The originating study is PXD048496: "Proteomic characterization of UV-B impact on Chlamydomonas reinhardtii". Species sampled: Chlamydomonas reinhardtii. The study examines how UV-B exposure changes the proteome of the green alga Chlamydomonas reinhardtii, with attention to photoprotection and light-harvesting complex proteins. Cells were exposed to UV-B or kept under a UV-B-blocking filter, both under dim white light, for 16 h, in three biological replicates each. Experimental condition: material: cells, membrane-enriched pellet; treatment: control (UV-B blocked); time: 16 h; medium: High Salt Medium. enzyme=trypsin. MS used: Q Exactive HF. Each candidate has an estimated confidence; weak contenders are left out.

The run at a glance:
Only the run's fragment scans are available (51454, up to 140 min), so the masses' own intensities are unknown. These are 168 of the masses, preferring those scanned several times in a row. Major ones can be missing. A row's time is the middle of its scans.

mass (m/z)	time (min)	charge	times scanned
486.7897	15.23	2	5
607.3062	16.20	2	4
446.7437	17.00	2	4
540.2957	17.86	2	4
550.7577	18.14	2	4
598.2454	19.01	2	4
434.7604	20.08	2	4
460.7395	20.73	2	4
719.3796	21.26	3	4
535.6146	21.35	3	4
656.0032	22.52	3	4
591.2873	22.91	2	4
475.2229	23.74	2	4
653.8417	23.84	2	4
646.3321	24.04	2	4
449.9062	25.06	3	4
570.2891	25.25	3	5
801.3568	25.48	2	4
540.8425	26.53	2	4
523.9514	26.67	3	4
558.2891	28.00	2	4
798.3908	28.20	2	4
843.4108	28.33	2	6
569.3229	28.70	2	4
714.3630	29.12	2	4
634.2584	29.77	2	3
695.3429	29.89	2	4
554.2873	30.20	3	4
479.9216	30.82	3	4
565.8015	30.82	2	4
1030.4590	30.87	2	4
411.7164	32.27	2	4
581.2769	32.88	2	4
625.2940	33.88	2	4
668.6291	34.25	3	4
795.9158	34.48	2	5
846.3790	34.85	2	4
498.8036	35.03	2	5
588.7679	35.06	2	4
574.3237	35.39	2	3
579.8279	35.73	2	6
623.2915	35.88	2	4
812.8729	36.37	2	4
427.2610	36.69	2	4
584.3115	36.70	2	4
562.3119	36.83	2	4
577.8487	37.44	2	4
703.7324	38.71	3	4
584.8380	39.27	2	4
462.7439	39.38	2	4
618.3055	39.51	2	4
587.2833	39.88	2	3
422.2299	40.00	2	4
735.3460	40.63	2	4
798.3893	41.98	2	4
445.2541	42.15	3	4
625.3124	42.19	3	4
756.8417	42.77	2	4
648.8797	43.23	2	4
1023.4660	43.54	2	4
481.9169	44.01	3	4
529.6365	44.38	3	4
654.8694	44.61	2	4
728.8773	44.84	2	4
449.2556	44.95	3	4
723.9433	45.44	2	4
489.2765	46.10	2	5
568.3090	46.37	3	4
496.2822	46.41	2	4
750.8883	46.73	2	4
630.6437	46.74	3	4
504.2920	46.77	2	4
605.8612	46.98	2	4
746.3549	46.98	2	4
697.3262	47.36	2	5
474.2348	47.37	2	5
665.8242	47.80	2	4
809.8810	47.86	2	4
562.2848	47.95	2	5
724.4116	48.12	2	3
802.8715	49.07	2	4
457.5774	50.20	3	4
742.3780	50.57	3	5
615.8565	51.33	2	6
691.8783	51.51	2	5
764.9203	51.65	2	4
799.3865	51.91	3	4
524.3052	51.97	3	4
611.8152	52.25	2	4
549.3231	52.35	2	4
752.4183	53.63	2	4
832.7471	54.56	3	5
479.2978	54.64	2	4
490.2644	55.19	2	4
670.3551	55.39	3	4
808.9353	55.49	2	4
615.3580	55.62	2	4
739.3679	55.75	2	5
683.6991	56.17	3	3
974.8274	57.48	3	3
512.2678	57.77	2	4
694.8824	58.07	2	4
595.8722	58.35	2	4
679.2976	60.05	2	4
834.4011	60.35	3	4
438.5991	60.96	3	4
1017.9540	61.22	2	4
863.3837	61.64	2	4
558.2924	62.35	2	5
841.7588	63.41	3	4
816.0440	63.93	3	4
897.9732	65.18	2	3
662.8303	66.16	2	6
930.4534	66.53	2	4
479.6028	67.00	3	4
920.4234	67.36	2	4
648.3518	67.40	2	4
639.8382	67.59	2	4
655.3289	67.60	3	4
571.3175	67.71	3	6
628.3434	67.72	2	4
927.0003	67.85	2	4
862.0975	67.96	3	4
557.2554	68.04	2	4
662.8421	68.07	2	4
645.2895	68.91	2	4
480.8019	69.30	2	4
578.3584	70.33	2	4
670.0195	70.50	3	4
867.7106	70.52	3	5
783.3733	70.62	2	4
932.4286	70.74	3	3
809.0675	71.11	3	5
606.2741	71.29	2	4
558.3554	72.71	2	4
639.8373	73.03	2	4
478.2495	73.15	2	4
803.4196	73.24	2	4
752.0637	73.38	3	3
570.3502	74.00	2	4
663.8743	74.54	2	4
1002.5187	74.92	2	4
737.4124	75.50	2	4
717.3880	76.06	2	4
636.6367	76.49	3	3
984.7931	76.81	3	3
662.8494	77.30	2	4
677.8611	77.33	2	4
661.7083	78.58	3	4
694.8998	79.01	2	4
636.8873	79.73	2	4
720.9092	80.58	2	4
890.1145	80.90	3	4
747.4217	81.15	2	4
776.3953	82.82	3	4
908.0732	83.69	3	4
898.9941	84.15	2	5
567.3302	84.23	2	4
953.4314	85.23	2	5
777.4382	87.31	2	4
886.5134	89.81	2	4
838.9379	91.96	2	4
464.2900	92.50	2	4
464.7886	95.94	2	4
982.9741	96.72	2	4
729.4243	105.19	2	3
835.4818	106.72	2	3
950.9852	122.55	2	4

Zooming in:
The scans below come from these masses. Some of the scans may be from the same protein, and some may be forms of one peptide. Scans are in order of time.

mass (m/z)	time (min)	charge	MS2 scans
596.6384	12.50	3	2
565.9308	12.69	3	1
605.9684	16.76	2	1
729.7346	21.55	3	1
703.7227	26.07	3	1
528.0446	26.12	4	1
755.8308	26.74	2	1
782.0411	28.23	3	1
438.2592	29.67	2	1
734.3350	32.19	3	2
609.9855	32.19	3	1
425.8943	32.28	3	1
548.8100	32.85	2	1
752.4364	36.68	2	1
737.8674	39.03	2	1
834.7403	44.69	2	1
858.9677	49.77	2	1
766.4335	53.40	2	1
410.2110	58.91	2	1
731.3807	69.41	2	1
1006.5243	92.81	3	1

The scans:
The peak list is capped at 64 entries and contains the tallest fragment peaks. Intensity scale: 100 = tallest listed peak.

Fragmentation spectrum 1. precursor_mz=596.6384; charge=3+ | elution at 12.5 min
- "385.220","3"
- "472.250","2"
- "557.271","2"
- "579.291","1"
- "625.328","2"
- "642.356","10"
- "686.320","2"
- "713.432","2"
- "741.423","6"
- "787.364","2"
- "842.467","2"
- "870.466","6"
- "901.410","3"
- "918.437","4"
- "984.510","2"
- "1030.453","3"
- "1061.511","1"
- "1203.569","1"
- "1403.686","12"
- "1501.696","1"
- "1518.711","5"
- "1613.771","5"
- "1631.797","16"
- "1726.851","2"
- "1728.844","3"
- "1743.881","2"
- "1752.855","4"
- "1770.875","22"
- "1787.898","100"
Possible identities:
- RLDSIGVENTEENRR | almost certain
Assigned peaks: b3+ (385.220); b4+ (472.250); b6-NH3+ (625.328); b6+ (642.356); y5-NH3+ (686.320); a7+ (713.432); b7+ (741.423); y6-NH3+ (787.364); a8+ (842.467); b8+ (870.466); y7-NH3+ (901.410); y7+ (918.437); b9+ (984.510); y8-NH3+ (1030.453); y10+ (1203.569); y12+ (1403.686); y13-NH3+ (1501.696); y13+ (1518.711); b14+ (1613.771); y14+ (1631.797); p+ (1787.898)

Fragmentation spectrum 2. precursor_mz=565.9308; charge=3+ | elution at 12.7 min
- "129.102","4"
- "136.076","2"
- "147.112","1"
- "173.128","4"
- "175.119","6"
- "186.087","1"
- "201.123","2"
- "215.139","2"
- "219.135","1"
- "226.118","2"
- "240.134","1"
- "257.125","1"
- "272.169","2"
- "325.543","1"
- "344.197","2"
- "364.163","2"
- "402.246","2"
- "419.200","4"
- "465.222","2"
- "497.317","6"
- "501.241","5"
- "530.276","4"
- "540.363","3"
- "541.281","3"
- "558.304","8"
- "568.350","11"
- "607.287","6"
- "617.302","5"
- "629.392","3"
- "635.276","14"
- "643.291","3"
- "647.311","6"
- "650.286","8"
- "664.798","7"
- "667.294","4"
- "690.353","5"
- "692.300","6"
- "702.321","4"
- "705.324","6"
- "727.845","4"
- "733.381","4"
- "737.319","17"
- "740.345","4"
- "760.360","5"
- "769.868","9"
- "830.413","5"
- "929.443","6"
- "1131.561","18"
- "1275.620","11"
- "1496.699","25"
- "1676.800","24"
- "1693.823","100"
Possible identities:
- GRGILAM(ox)DESNATC(cam)GK | highly likely
Assigned peaks: y1-H2O+ (129.102); b3++ (136.076); y1+ (147.112); y3+ (364.163); b5+ (497.317); b6+ (568.350); b12-H2O++ (607.287); y6+ (650.286); y7+ (737.319); b8+ (830.413)

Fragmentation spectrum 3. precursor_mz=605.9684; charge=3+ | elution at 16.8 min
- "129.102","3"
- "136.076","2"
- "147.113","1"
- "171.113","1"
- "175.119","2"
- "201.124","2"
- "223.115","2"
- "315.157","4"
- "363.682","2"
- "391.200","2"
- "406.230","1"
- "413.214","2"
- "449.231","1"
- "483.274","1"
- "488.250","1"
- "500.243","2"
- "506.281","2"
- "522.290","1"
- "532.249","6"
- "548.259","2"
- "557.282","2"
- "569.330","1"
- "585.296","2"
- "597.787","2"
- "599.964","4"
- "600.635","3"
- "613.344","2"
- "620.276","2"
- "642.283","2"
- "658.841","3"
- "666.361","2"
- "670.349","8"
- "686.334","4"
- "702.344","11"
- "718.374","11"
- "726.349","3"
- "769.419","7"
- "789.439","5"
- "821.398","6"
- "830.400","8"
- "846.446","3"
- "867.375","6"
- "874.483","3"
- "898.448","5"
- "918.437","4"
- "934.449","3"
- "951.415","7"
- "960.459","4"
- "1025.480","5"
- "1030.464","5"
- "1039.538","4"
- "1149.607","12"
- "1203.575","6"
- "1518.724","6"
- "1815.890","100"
Relative to scan 1, this peptide measures about 27.99 Da heavier. Shared peaks include that scan's y7+, y10+ and y13+. Moved by the same mass: scan 1's b3+ to 413.214, b4+ to 500.243, b6+ to 670.349, b7+ to 769.419, b8+ to 898.448.
Possible identities:
- (fo)-RLDSIGVENTEENRR | about even
Assigned peaks: y1+ (175.119); b3+ (413.214); b4+ (500.243); b10++ (557.282); p-H2O+++ (599.964); y11++ (658.841); b6+ (670.349); b12++ (686.334); y12++ (702.344); b7+ (769.419); b14++ (821.398); b8+ (898.448); y7+ (918.437); y8-NH3+ (1030.464); y10+ (1203.575); y13+ (1518.724); p+ (1815.890)

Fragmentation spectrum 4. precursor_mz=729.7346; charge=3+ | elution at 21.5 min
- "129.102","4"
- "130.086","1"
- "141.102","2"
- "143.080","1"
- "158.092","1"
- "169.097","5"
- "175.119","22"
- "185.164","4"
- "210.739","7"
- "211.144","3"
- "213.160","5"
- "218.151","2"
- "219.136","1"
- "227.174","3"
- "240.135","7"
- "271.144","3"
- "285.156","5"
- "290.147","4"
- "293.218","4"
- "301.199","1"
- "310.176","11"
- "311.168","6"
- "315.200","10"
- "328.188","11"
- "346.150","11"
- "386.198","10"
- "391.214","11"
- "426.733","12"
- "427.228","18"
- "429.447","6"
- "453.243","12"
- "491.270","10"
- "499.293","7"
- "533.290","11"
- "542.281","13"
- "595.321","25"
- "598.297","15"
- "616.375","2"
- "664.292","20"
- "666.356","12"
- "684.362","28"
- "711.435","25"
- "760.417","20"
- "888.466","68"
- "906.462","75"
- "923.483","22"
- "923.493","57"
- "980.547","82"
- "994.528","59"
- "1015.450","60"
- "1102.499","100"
Possible identities:
- KEAAAAAAPAAAAAAPAAAAAAAAPAK | highly likely
Assigned peaks: y1-H2O+ (129.102); y1-NH3+ (130.086); internal-AP-CO (141.102); internal-AA (143.080); internal-AP (169.097); y2+ (218.151); b2-H2O+ (240.135); internal-AAAA (285.156); b3-H2O+ (311.168); y3+ (315.200); b9++ (391.214); b10++ (426.733); b5-H2O+ (453.243); b13++ (533.290); b7-H2O+ (595.321); b8-H2O+ (666.356); b8+ (684.362); b11-NH3+ (906.462); b11+ (923.493); y12+ (980.547); b12+ (994.528)

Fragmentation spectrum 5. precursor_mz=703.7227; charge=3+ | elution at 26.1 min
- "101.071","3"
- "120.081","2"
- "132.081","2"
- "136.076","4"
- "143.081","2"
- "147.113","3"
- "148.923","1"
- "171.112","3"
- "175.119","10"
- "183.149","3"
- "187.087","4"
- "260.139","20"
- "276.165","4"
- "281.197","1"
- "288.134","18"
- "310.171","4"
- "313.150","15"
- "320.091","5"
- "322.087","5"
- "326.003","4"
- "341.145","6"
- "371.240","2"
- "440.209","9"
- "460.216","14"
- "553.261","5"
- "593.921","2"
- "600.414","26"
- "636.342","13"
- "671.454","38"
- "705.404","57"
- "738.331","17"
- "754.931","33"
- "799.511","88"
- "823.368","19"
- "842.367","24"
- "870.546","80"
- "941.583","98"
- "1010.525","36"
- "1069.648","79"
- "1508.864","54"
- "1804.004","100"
Possible identities:
- TWQGKPENVQAAQAALLKR | almost certain
Assigned peaks: imm Q (101.071); internal-AA (143.081); y1+ (175.119); a2+ (260.139); b2+ (288.134); internal-PEN (341.145); internal-PENV (440.209); y5+ (600.414); y6+ (671.454); y14++ (754.931); y7+ (799.511); y8+ (870.546); y9+ (941.583); y10+ (1069.648); y14+ (1508.864); y17-H2O+ (1804.004)

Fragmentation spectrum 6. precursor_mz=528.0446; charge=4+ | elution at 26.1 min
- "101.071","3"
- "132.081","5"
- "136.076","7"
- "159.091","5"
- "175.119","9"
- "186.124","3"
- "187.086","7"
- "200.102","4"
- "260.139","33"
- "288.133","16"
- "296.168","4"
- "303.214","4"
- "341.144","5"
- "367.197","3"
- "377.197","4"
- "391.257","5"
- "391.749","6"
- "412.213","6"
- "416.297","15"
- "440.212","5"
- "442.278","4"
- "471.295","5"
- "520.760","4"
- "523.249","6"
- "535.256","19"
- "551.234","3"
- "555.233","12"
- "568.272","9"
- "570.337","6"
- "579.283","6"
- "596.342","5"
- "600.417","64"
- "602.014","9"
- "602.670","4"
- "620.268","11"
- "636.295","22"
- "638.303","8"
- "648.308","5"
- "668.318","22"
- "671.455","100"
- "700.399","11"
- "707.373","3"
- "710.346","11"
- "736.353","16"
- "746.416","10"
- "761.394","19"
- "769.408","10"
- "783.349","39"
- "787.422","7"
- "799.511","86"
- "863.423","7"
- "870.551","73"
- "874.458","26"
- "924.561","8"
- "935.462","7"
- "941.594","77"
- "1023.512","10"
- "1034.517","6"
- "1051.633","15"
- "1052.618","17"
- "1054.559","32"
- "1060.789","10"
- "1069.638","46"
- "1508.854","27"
Same neutral mass as scan 5, in a different charge state and at about the same time. Recurring here: that scan's y1+, y5+, y6+, y7+, y8+, y9+, y10+ and y14+.
Possible identities:
- TWQGKPENVQAAQAALLKR | almost certain
Assigned peaks: imm Q (101.071); imm W (159.091); y1+ (175.119); internal-GK (186.124); internal-QA (200.102); a2+ (260.139); b2+ (288.133); y2+ (303.214); internal-PEN (341.144); y7-NH3++ (391.749); y3+ (416.297); internal-PENV (440.212); y9++ (471.295); b9++ (520.760); internal-PENVQ (568.272); y5+ (600.417); y6+ (671.455); y14-NH3++ (746.416); y7+ (799.511); y8+ (870.551); y9-NH3+ (924.561); y9+ (941.594); y10-NH3+ (1052.618); y10+ (1069.638); y14+ (1508.854)

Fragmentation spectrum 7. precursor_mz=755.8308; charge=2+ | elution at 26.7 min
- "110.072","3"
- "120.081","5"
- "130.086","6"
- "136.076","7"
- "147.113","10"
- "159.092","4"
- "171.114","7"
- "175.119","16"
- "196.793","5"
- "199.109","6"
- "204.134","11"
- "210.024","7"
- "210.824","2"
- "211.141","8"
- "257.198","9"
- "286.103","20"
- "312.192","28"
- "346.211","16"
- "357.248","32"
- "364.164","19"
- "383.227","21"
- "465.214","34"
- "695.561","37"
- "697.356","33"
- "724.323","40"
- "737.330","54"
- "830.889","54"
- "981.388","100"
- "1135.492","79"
Compared with scan 2, this peptide measures about 185.12 Da lighter. The peaks in common include scan 2's y1+, y3+ and y7+. Moved by the same mass: that scan's b5+ to 312.192 (b3+ here), b6+ to 383.227 (b4+ here).
Possible identities:
- (fo)-GILAM(ox)DESNATC(cam)GK | highly likely
Assigned peaks: y1-NH3+ (130.086); y1+ (147.113); a2+ (171.114); b2+ (199.109); y2+ (204.134); b3+ (312.192); y3+ (364.164); b4+ (383.227); y4+ (465.214); y7+ (737.330); y9+ (981.388)

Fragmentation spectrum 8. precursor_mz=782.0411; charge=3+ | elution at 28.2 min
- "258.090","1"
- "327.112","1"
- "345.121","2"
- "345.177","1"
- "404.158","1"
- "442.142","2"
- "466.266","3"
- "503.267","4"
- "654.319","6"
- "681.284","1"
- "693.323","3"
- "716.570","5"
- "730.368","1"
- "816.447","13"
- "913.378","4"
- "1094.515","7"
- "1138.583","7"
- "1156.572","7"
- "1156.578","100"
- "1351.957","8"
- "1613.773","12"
Possible identities:
- TAAC(cam)LVDPC(cam)SIPGADGQKPVC(cam)K | about even
Assigned peaks: internal-PC(cam) (258.090); internal-PC(cam)S-H2O (327.112); internal-PC(cam)S (345.121); b4+ (404.158); y4+ (503.267); y7+ (816.447); y11-H2O+ (1138.583); y11+ (1156.578); y15+ (1613.773)

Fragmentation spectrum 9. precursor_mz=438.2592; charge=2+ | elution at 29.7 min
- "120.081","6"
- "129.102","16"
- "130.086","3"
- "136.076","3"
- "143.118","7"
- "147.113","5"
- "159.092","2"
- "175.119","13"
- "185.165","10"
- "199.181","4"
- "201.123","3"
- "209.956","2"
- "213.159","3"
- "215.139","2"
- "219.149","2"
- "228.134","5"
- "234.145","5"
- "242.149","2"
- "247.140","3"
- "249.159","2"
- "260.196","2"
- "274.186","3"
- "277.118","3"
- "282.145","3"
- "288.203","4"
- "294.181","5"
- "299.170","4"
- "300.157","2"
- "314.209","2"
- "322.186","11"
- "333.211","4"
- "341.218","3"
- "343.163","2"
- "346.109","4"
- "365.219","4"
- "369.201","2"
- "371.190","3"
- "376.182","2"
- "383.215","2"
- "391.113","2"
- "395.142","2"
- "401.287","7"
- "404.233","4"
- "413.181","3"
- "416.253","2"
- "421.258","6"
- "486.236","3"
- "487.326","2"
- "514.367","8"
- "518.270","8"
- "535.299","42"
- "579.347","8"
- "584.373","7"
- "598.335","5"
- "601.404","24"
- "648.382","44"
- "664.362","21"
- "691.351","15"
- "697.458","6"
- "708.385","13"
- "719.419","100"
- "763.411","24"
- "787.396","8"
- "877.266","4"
Possible identities:
- GVAINFVR | almost certain
Assigned peaks: imm F (120.081); a2+ (129.102); y1+ (175.119); b3+ (228.134); y2+ (274.186); internal-AIN (299.170); b4+ (341.218); y3-NH3+ (404.233); y3+ (421.258); y4-NH3+ (518.270); y4+ (535.299); y5+ (648.382); y6+ (719.419)

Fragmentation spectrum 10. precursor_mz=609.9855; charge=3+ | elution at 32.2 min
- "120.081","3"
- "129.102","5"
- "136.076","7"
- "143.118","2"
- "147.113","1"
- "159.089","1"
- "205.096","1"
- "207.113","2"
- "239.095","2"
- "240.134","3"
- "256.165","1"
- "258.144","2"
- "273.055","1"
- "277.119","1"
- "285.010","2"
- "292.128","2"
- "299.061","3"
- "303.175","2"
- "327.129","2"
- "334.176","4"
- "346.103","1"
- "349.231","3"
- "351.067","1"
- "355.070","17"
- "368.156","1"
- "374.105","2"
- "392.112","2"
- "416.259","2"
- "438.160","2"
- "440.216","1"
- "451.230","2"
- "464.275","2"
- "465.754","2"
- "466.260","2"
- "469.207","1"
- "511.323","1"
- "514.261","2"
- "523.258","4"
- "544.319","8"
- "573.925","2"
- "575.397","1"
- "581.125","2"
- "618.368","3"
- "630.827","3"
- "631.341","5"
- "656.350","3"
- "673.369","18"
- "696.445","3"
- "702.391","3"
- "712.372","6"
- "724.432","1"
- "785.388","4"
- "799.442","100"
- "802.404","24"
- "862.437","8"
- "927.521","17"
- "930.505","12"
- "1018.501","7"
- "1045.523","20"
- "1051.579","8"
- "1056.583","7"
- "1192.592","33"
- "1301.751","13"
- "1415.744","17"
Possible identities:
- GLYAYGFEKPSAIQQR | almost certain
Assigned peaks: imm F (120.081); imm Y (136.076); a2+ (143.118); internal-AYG (292.128); y2+ (303.175); b3+ (334.176); y8++ (464.275); y4+ (544.319); y11++ (630.827); y6+ (702.391); y12++ (712.372); y7+ (799.442); y8+ (927.521); y9+ (1056.583)

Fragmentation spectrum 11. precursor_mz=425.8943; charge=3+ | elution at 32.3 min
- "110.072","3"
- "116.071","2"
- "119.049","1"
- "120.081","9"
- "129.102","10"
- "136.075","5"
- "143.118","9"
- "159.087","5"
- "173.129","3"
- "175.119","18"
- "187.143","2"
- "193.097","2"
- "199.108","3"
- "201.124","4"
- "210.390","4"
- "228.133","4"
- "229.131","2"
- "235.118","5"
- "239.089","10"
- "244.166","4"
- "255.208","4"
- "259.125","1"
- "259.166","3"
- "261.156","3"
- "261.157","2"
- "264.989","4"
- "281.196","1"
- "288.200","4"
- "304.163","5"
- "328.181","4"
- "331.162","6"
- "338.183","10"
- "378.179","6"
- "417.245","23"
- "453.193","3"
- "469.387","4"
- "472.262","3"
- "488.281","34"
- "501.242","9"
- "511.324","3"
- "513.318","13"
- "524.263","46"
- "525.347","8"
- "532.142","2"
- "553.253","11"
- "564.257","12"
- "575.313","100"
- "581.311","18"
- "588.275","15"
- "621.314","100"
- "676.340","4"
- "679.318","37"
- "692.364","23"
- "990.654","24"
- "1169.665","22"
Possible identities:
- DKWASISALER | almost certain
Assigned peaks: y1+ (175.119); y2+ (304.163); y3+ (417.245); y4+ (488.281); b4+ (501.242); y5+ (575.313); b5+ (588.275)

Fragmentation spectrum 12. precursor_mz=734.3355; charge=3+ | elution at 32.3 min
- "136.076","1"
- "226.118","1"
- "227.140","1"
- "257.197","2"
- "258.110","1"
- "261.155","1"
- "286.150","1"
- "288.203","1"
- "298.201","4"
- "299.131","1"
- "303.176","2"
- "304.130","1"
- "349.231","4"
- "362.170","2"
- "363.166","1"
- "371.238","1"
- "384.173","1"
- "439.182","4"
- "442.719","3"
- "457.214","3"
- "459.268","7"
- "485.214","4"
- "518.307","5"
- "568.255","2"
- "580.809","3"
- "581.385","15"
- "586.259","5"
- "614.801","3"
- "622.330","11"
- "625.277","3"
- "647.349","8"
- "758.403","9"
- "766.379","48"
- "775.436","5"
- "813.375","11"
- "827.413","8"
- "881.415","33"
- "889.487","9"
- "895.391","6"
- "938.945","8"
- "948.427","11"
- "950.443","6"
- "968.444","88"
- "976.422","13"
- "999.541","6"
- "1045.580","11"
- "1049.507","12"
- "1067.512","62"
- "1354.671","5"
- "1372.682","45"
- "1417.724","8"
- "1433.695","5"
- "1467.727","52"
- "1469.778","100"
Possible identities:
- GTPGGSWTSM(ox)GVVSDGSYGVQR | highly likely
Assigned peaks: imm Y (136.076); y2-NH3+ (286.150); y2+ (303.176); internal-M(ox)GV (304.130); y4+ (459.268); internal-PGGSW (485.214); internal-PGGSWT (586.259); y5+ (622.330); b7-H2O+ (625.277); y7+ (766.379); y8+ (881.415); y9+ (968.444); y10-H2O+ (1049.507); y10+ (1067.512)

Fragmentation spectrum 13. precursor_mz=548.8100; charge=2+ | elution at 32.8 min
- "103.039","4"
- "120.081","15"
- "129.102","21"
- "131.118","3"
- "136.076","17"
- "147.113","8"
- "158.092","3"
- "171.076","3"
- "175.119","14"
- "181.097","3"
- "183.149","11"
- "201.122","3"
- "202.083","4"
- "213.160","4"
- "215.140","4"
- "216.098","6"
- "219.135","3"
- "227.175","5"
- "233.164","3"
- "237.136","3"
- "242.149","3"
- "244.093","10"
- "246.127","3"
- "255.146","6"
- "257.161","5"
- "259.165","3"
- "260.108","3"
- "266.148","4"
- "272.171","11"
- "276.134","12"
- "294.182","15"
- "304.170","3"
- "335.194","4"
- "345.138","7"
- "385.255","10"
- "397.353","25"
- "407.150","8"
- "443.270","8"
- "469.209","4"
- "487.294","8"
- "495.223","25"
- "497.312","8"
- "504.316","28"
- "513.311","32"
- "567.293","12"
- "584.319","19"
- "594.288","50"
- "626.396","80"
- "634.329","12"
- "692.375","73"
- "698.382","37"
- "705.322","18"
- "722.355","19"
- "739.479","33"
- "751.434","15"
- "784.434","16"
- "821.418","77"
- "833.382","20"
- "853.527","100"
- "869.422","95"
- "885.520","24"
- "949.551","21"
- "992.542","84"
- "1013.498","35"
Possible identities:
- NENIIQLPR | almost certain
Assigned peaks: y1-NH3+ (158.092); y1+ (175.119); a2+ (216.098); b2+ (244.093); y2-NH3+ (255.146); y4++ (257.161); y2+ (272.171); y3+ (385.255); y4+ (513.311); y5+ (626.396); y6+ (739.479); y7+ (853.527)

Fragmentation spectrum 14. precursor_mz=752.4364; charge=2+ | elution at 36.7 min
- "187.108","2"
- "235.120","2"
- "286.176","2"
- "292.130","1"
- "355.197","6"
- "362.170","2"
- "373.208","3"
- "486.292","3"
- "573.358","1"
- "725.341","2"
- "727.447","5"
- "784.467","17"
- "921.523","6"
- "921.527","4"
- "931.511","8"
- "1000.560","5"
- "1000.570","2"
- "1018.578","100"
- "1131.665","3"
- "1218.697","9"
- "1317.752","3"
Possible identities:
- SVVSIPHGPSIIAAR | almost certain
Assigned peaks: b2+ (187.108); internal-PH (235.120); b3+ (286.176); b4-H2O+ (355.197); b4+ (373.208); b5+ (486.292); y7+ (727.447); y8+ (784.467); y9+ (921.527); y10-H2O+ (1000.570); y10+ (1018.578); y11+ (1131.665); y12+ (1218.697)

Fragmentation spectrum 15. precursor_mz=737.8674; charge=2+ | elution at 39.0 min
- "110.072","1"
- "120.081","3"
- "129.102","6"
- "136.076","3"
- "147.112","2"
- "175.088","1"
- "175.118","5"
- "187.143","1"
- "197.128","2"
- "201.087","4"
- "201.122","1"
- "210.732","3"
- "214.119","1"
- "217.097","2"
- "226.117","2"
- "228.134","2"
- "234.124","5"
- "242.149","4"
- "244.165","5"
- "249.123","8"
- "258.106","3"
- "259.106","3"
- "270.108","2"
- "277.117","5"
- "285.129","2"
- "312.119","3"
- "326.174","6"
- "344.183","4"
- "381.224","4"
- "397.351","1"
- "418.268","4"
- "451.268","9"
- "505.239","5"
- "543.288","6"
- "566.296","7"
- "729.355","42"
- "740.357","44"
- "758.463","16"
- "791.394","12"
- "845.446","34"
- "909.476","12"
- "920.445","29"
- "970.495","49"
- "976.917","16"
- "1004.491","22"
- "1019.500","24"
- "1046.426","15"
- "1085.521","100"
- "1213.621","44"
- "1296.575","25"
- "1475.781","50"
Possible identities:
- NFKDQIYDIYR | almost certain
Assigned peaks: imm F (120.081); imm Y (136.076); y1+ (175.118); a2+ (234.124); internal-QI (242.149); y3+ (451.268); b4+ (505.239); y4+ (566.296); y5+ (729.355); y7+ (970.495); y8+ (1085.521); y9+ (1213.621)

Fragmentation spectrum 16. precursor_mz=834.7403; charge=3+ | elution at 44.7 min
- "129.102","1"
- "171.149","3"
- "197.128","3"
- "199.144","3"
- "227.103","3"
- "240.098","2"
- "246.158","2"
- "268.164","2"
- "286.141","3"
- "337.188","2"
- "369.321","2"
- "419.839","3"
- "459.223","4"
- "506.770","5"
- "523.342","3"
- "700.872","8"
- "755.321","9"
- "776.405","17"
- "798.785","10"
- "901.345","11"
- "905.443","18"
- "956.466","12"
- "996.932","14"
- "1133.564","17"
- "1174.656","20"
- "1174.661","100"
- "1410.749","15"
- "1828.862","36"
Possible identities:
- VVLTNM(ox)PADHFQEVEAQTFPGR | about even
Assigned peaks: a2+ (171.149); b2+ (199.144); y7+ (776.405); y8+ (905.443); y10+ (1133.564); y16+ (1828.862)

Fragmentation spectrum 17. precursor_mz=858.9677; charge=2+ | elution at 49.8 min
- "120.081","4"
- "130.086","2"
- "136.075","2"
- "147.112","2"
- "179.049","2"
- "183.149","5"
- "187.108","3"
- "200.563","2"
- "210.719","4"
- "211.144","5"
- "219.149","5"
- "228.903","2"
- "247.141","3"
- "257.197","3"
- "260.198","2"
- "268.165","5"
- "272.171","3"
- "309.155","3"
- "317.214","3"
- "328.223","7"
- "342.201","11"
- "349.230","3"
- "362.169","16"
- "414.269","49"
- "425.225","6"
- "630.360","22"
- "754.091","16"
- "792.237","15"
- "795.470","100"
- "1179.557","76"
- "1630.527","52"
Possible identities:
- FVDVMKEQNIVPGIK | highly likely
Assigned peaks: imm F (120.081); y1-NH3+ (130.086); y1+ (147.112); a2+ (219.149); b2+ (247.141); y2+ (260.198); y3+ (317.214); b3+ (362.169); y4+ (414.269)

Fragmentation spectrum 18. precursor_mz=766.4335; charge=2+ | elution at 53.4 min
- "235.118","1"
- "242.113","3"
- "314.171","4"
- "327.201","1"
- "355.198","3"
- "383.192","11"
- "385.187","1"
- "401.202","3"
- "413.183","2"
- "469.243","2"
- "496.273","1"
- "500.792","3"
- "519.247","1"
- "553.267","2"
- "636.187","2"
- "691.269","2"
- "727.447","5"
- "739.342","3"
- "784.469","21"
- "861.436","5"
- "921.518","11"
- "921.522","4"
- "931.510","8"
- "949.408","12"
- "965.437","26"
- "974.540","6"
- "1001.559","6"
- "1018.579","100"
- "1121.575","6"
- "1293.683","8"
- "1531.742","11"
Possible identities:
- (fo)-SVVSIPHGPSIIAAR | less likely
Assigned peaks: internal-PH (235.118); internal-GPS (242.113); b3+ (314.171); internal-GPSI (355.198); b4-H2O+ (383.192); b4+ (401.202); b5-H2O+ (496.273); y10-H2O++ (500.792); y7+ (727.447); y8+ (784.469); y9+ (921.522); y10-NH3+ (1001.559); y10+ (1018.579)

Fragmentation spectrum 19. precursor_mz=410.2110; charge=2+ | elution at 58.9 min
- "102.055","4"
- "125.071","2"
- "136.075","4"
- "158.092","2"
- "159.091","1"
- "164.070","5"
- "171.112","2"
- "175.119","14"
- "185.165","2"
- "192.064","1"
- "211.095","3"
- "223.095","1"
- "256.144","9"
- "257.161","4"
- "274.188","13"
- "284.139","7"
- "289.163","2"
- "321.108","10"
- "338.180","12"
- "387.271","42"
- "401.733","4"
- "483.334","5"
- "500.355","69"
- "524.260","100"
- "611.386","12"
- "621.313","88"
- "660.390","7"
Possible identities: not identified

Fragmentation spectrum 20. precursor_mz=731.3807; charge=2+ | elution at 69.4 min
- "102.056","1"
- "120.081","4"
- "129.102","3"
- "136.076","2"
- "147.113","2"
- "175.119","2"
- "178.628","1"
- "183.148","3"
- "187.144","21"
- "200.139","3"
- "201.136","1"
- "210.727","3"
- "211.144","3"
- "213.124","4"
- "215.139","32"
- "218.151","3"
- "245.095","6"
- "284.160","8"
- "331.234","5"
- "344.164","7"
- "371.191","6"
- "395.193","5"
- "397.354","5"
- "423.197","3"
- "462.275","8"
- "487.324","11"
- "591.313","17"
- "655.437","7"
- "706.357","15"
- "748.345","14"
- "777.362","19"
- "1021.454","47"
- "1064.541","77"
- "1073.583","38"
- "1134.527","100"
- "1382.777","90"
Possible identities:
- TLILDEADEMLAK | almost certain
Assigned peaks: imm E (102.056); y1-H2O+ (129.102); y1+ (147.113); a2+ (187.144); y2-H2O+ (200.139); b2+ (215.139); y2+ (218.151); y3+ (331.234); y4+ (462.275); y5+ (591.313); y9+ (1021.454); y10+ (1134.527)

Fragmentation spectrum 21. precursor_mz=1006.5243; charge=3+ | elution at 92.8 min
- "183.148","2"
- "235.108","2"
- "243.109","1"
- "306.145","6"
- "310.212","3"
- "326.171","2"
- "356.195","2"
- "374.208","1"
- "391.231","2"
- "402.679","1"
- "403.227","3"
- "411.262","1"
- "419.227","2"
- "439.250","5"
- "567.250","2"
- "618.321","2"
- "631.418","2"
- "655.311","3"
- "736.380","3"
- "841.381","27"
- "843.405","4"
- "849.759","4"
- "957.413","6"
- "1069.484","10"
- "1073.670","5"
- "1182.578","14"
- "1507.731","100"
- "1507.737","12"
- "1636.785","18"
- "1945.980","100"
Possible identities:
- YAAIAQNAGLVPIVEPEVLLDGEHDIDR | highly likely
Assigned peaks: b2+ (235.108); internal-QN (243.109); b3+ (306.145); internal-LVP (310.212); internal-VEP (326.171); internal-NAGL (356.195); a4+ (391.231); y3+ (403.227); b4+ (419.227); b6+ (618.321); y5+ (655.311); y7+ (841.381); b9-NH3+ (843.405); y9+ (1069.484); y10+ (1182.578); y13+ (1507.737); y14+ (1636.785); y17+ (1945.980)

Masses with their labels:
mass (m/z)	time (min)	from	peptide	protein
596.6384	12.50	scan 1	RLDSIGVENTEENRR	ALDCHL
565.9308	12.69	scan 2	GRGILAM(ox)DESNATC(cam)GK	ALDCHL
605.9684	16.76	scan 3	(fo)-RLDSIGVENTEENRR (uncertain)	ALDCHL, if the peptide is right
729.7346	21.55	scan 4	KEAAAAAAPAAAAAAPAAAAAAAAPAK	tRNA-binding domain-containing protein (A0A2K3DVD7)
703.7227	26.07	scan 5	TWQGKPENVQAAQAALLKR	ALDCHL
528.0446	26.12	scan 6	TWQGKPENVQAAQAALLKR	ALDCHL
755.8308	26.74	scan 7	(fo)-GILAM(ox)DESNATC(cam)GK	ALDCHL
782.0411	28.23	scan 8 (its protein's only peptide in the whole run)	TAAC(cam)LVDPC(cam)SIPGADGQKPVC(cam)K (uncertain)	Kazal-like domain-containing protein (A0A2K3CYT0), if the peptide is right (rests on one peptide)
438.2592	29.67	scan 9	GVAINFVR	RNA helicase (A0A2K3DZM1)
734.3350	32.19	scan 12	GTPGGSWTSM(ox)GVVSDGSYGVQR	Malate dehydrogenase (A0A2K3E3Q0)
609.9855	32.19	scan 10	GLYAYGFEKPSAIQQR	RNA helicase (A0A2K3DZM1)
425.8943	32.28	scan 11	DKWASISALER	HMG box domain-containing protein (A8J3F0)
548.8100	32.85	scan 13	NENIIQLPR	glutamine--tRNA ligase (A0A2K3CXL9)
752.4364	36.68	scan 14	SVVSIPHGPSIIAAR	ALDCHL
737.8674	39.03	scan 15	NFKDQIYDIYR	RNA helicase (A0A2K3DZM1)
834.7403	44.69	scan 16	VVLTNM(ox)PADHFQEVEAQTFPGR (uncertain)	glutamine--tRNA ligase (A0A2K3CXL9), if the peptide is right
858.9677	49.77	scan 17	FVDVMKEQNIVPGIK	ALDCHL
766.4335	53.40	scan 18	(fo)-SVVSIPHGPSIIAAR (only a guess)	ALDCHL, if the peptide is right
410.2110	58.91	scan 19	not assigned	-
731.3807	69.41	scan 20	TLILDEADEMLAK	RNA helicase (A0A2K3DZM1)
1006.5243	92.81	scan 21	YAAIAQNAGLVPIVEPEVLLDGEHDIDR	ALDCHL

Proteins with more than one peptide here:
- Scans 1, 2, 5, 6, 7, 14, 17 and 21: 7 peptides of Fructose-bisphosphate aldolase 1, chloroplastic (ALDCHL, Q42690). These scans cover residues 45-75, 111-125, 167-181, 190-217 and 327-345 of its 377 residues. Scans 3 and 18 may belong here too.
- Scans 9, 10, 15 and 20: 4 peptides of RNA helicase (CHLRE_03g199647v5, A0A2K3DZM1). These scans cover residues 40-55, 171-194 and 363-370 of its 399 residues.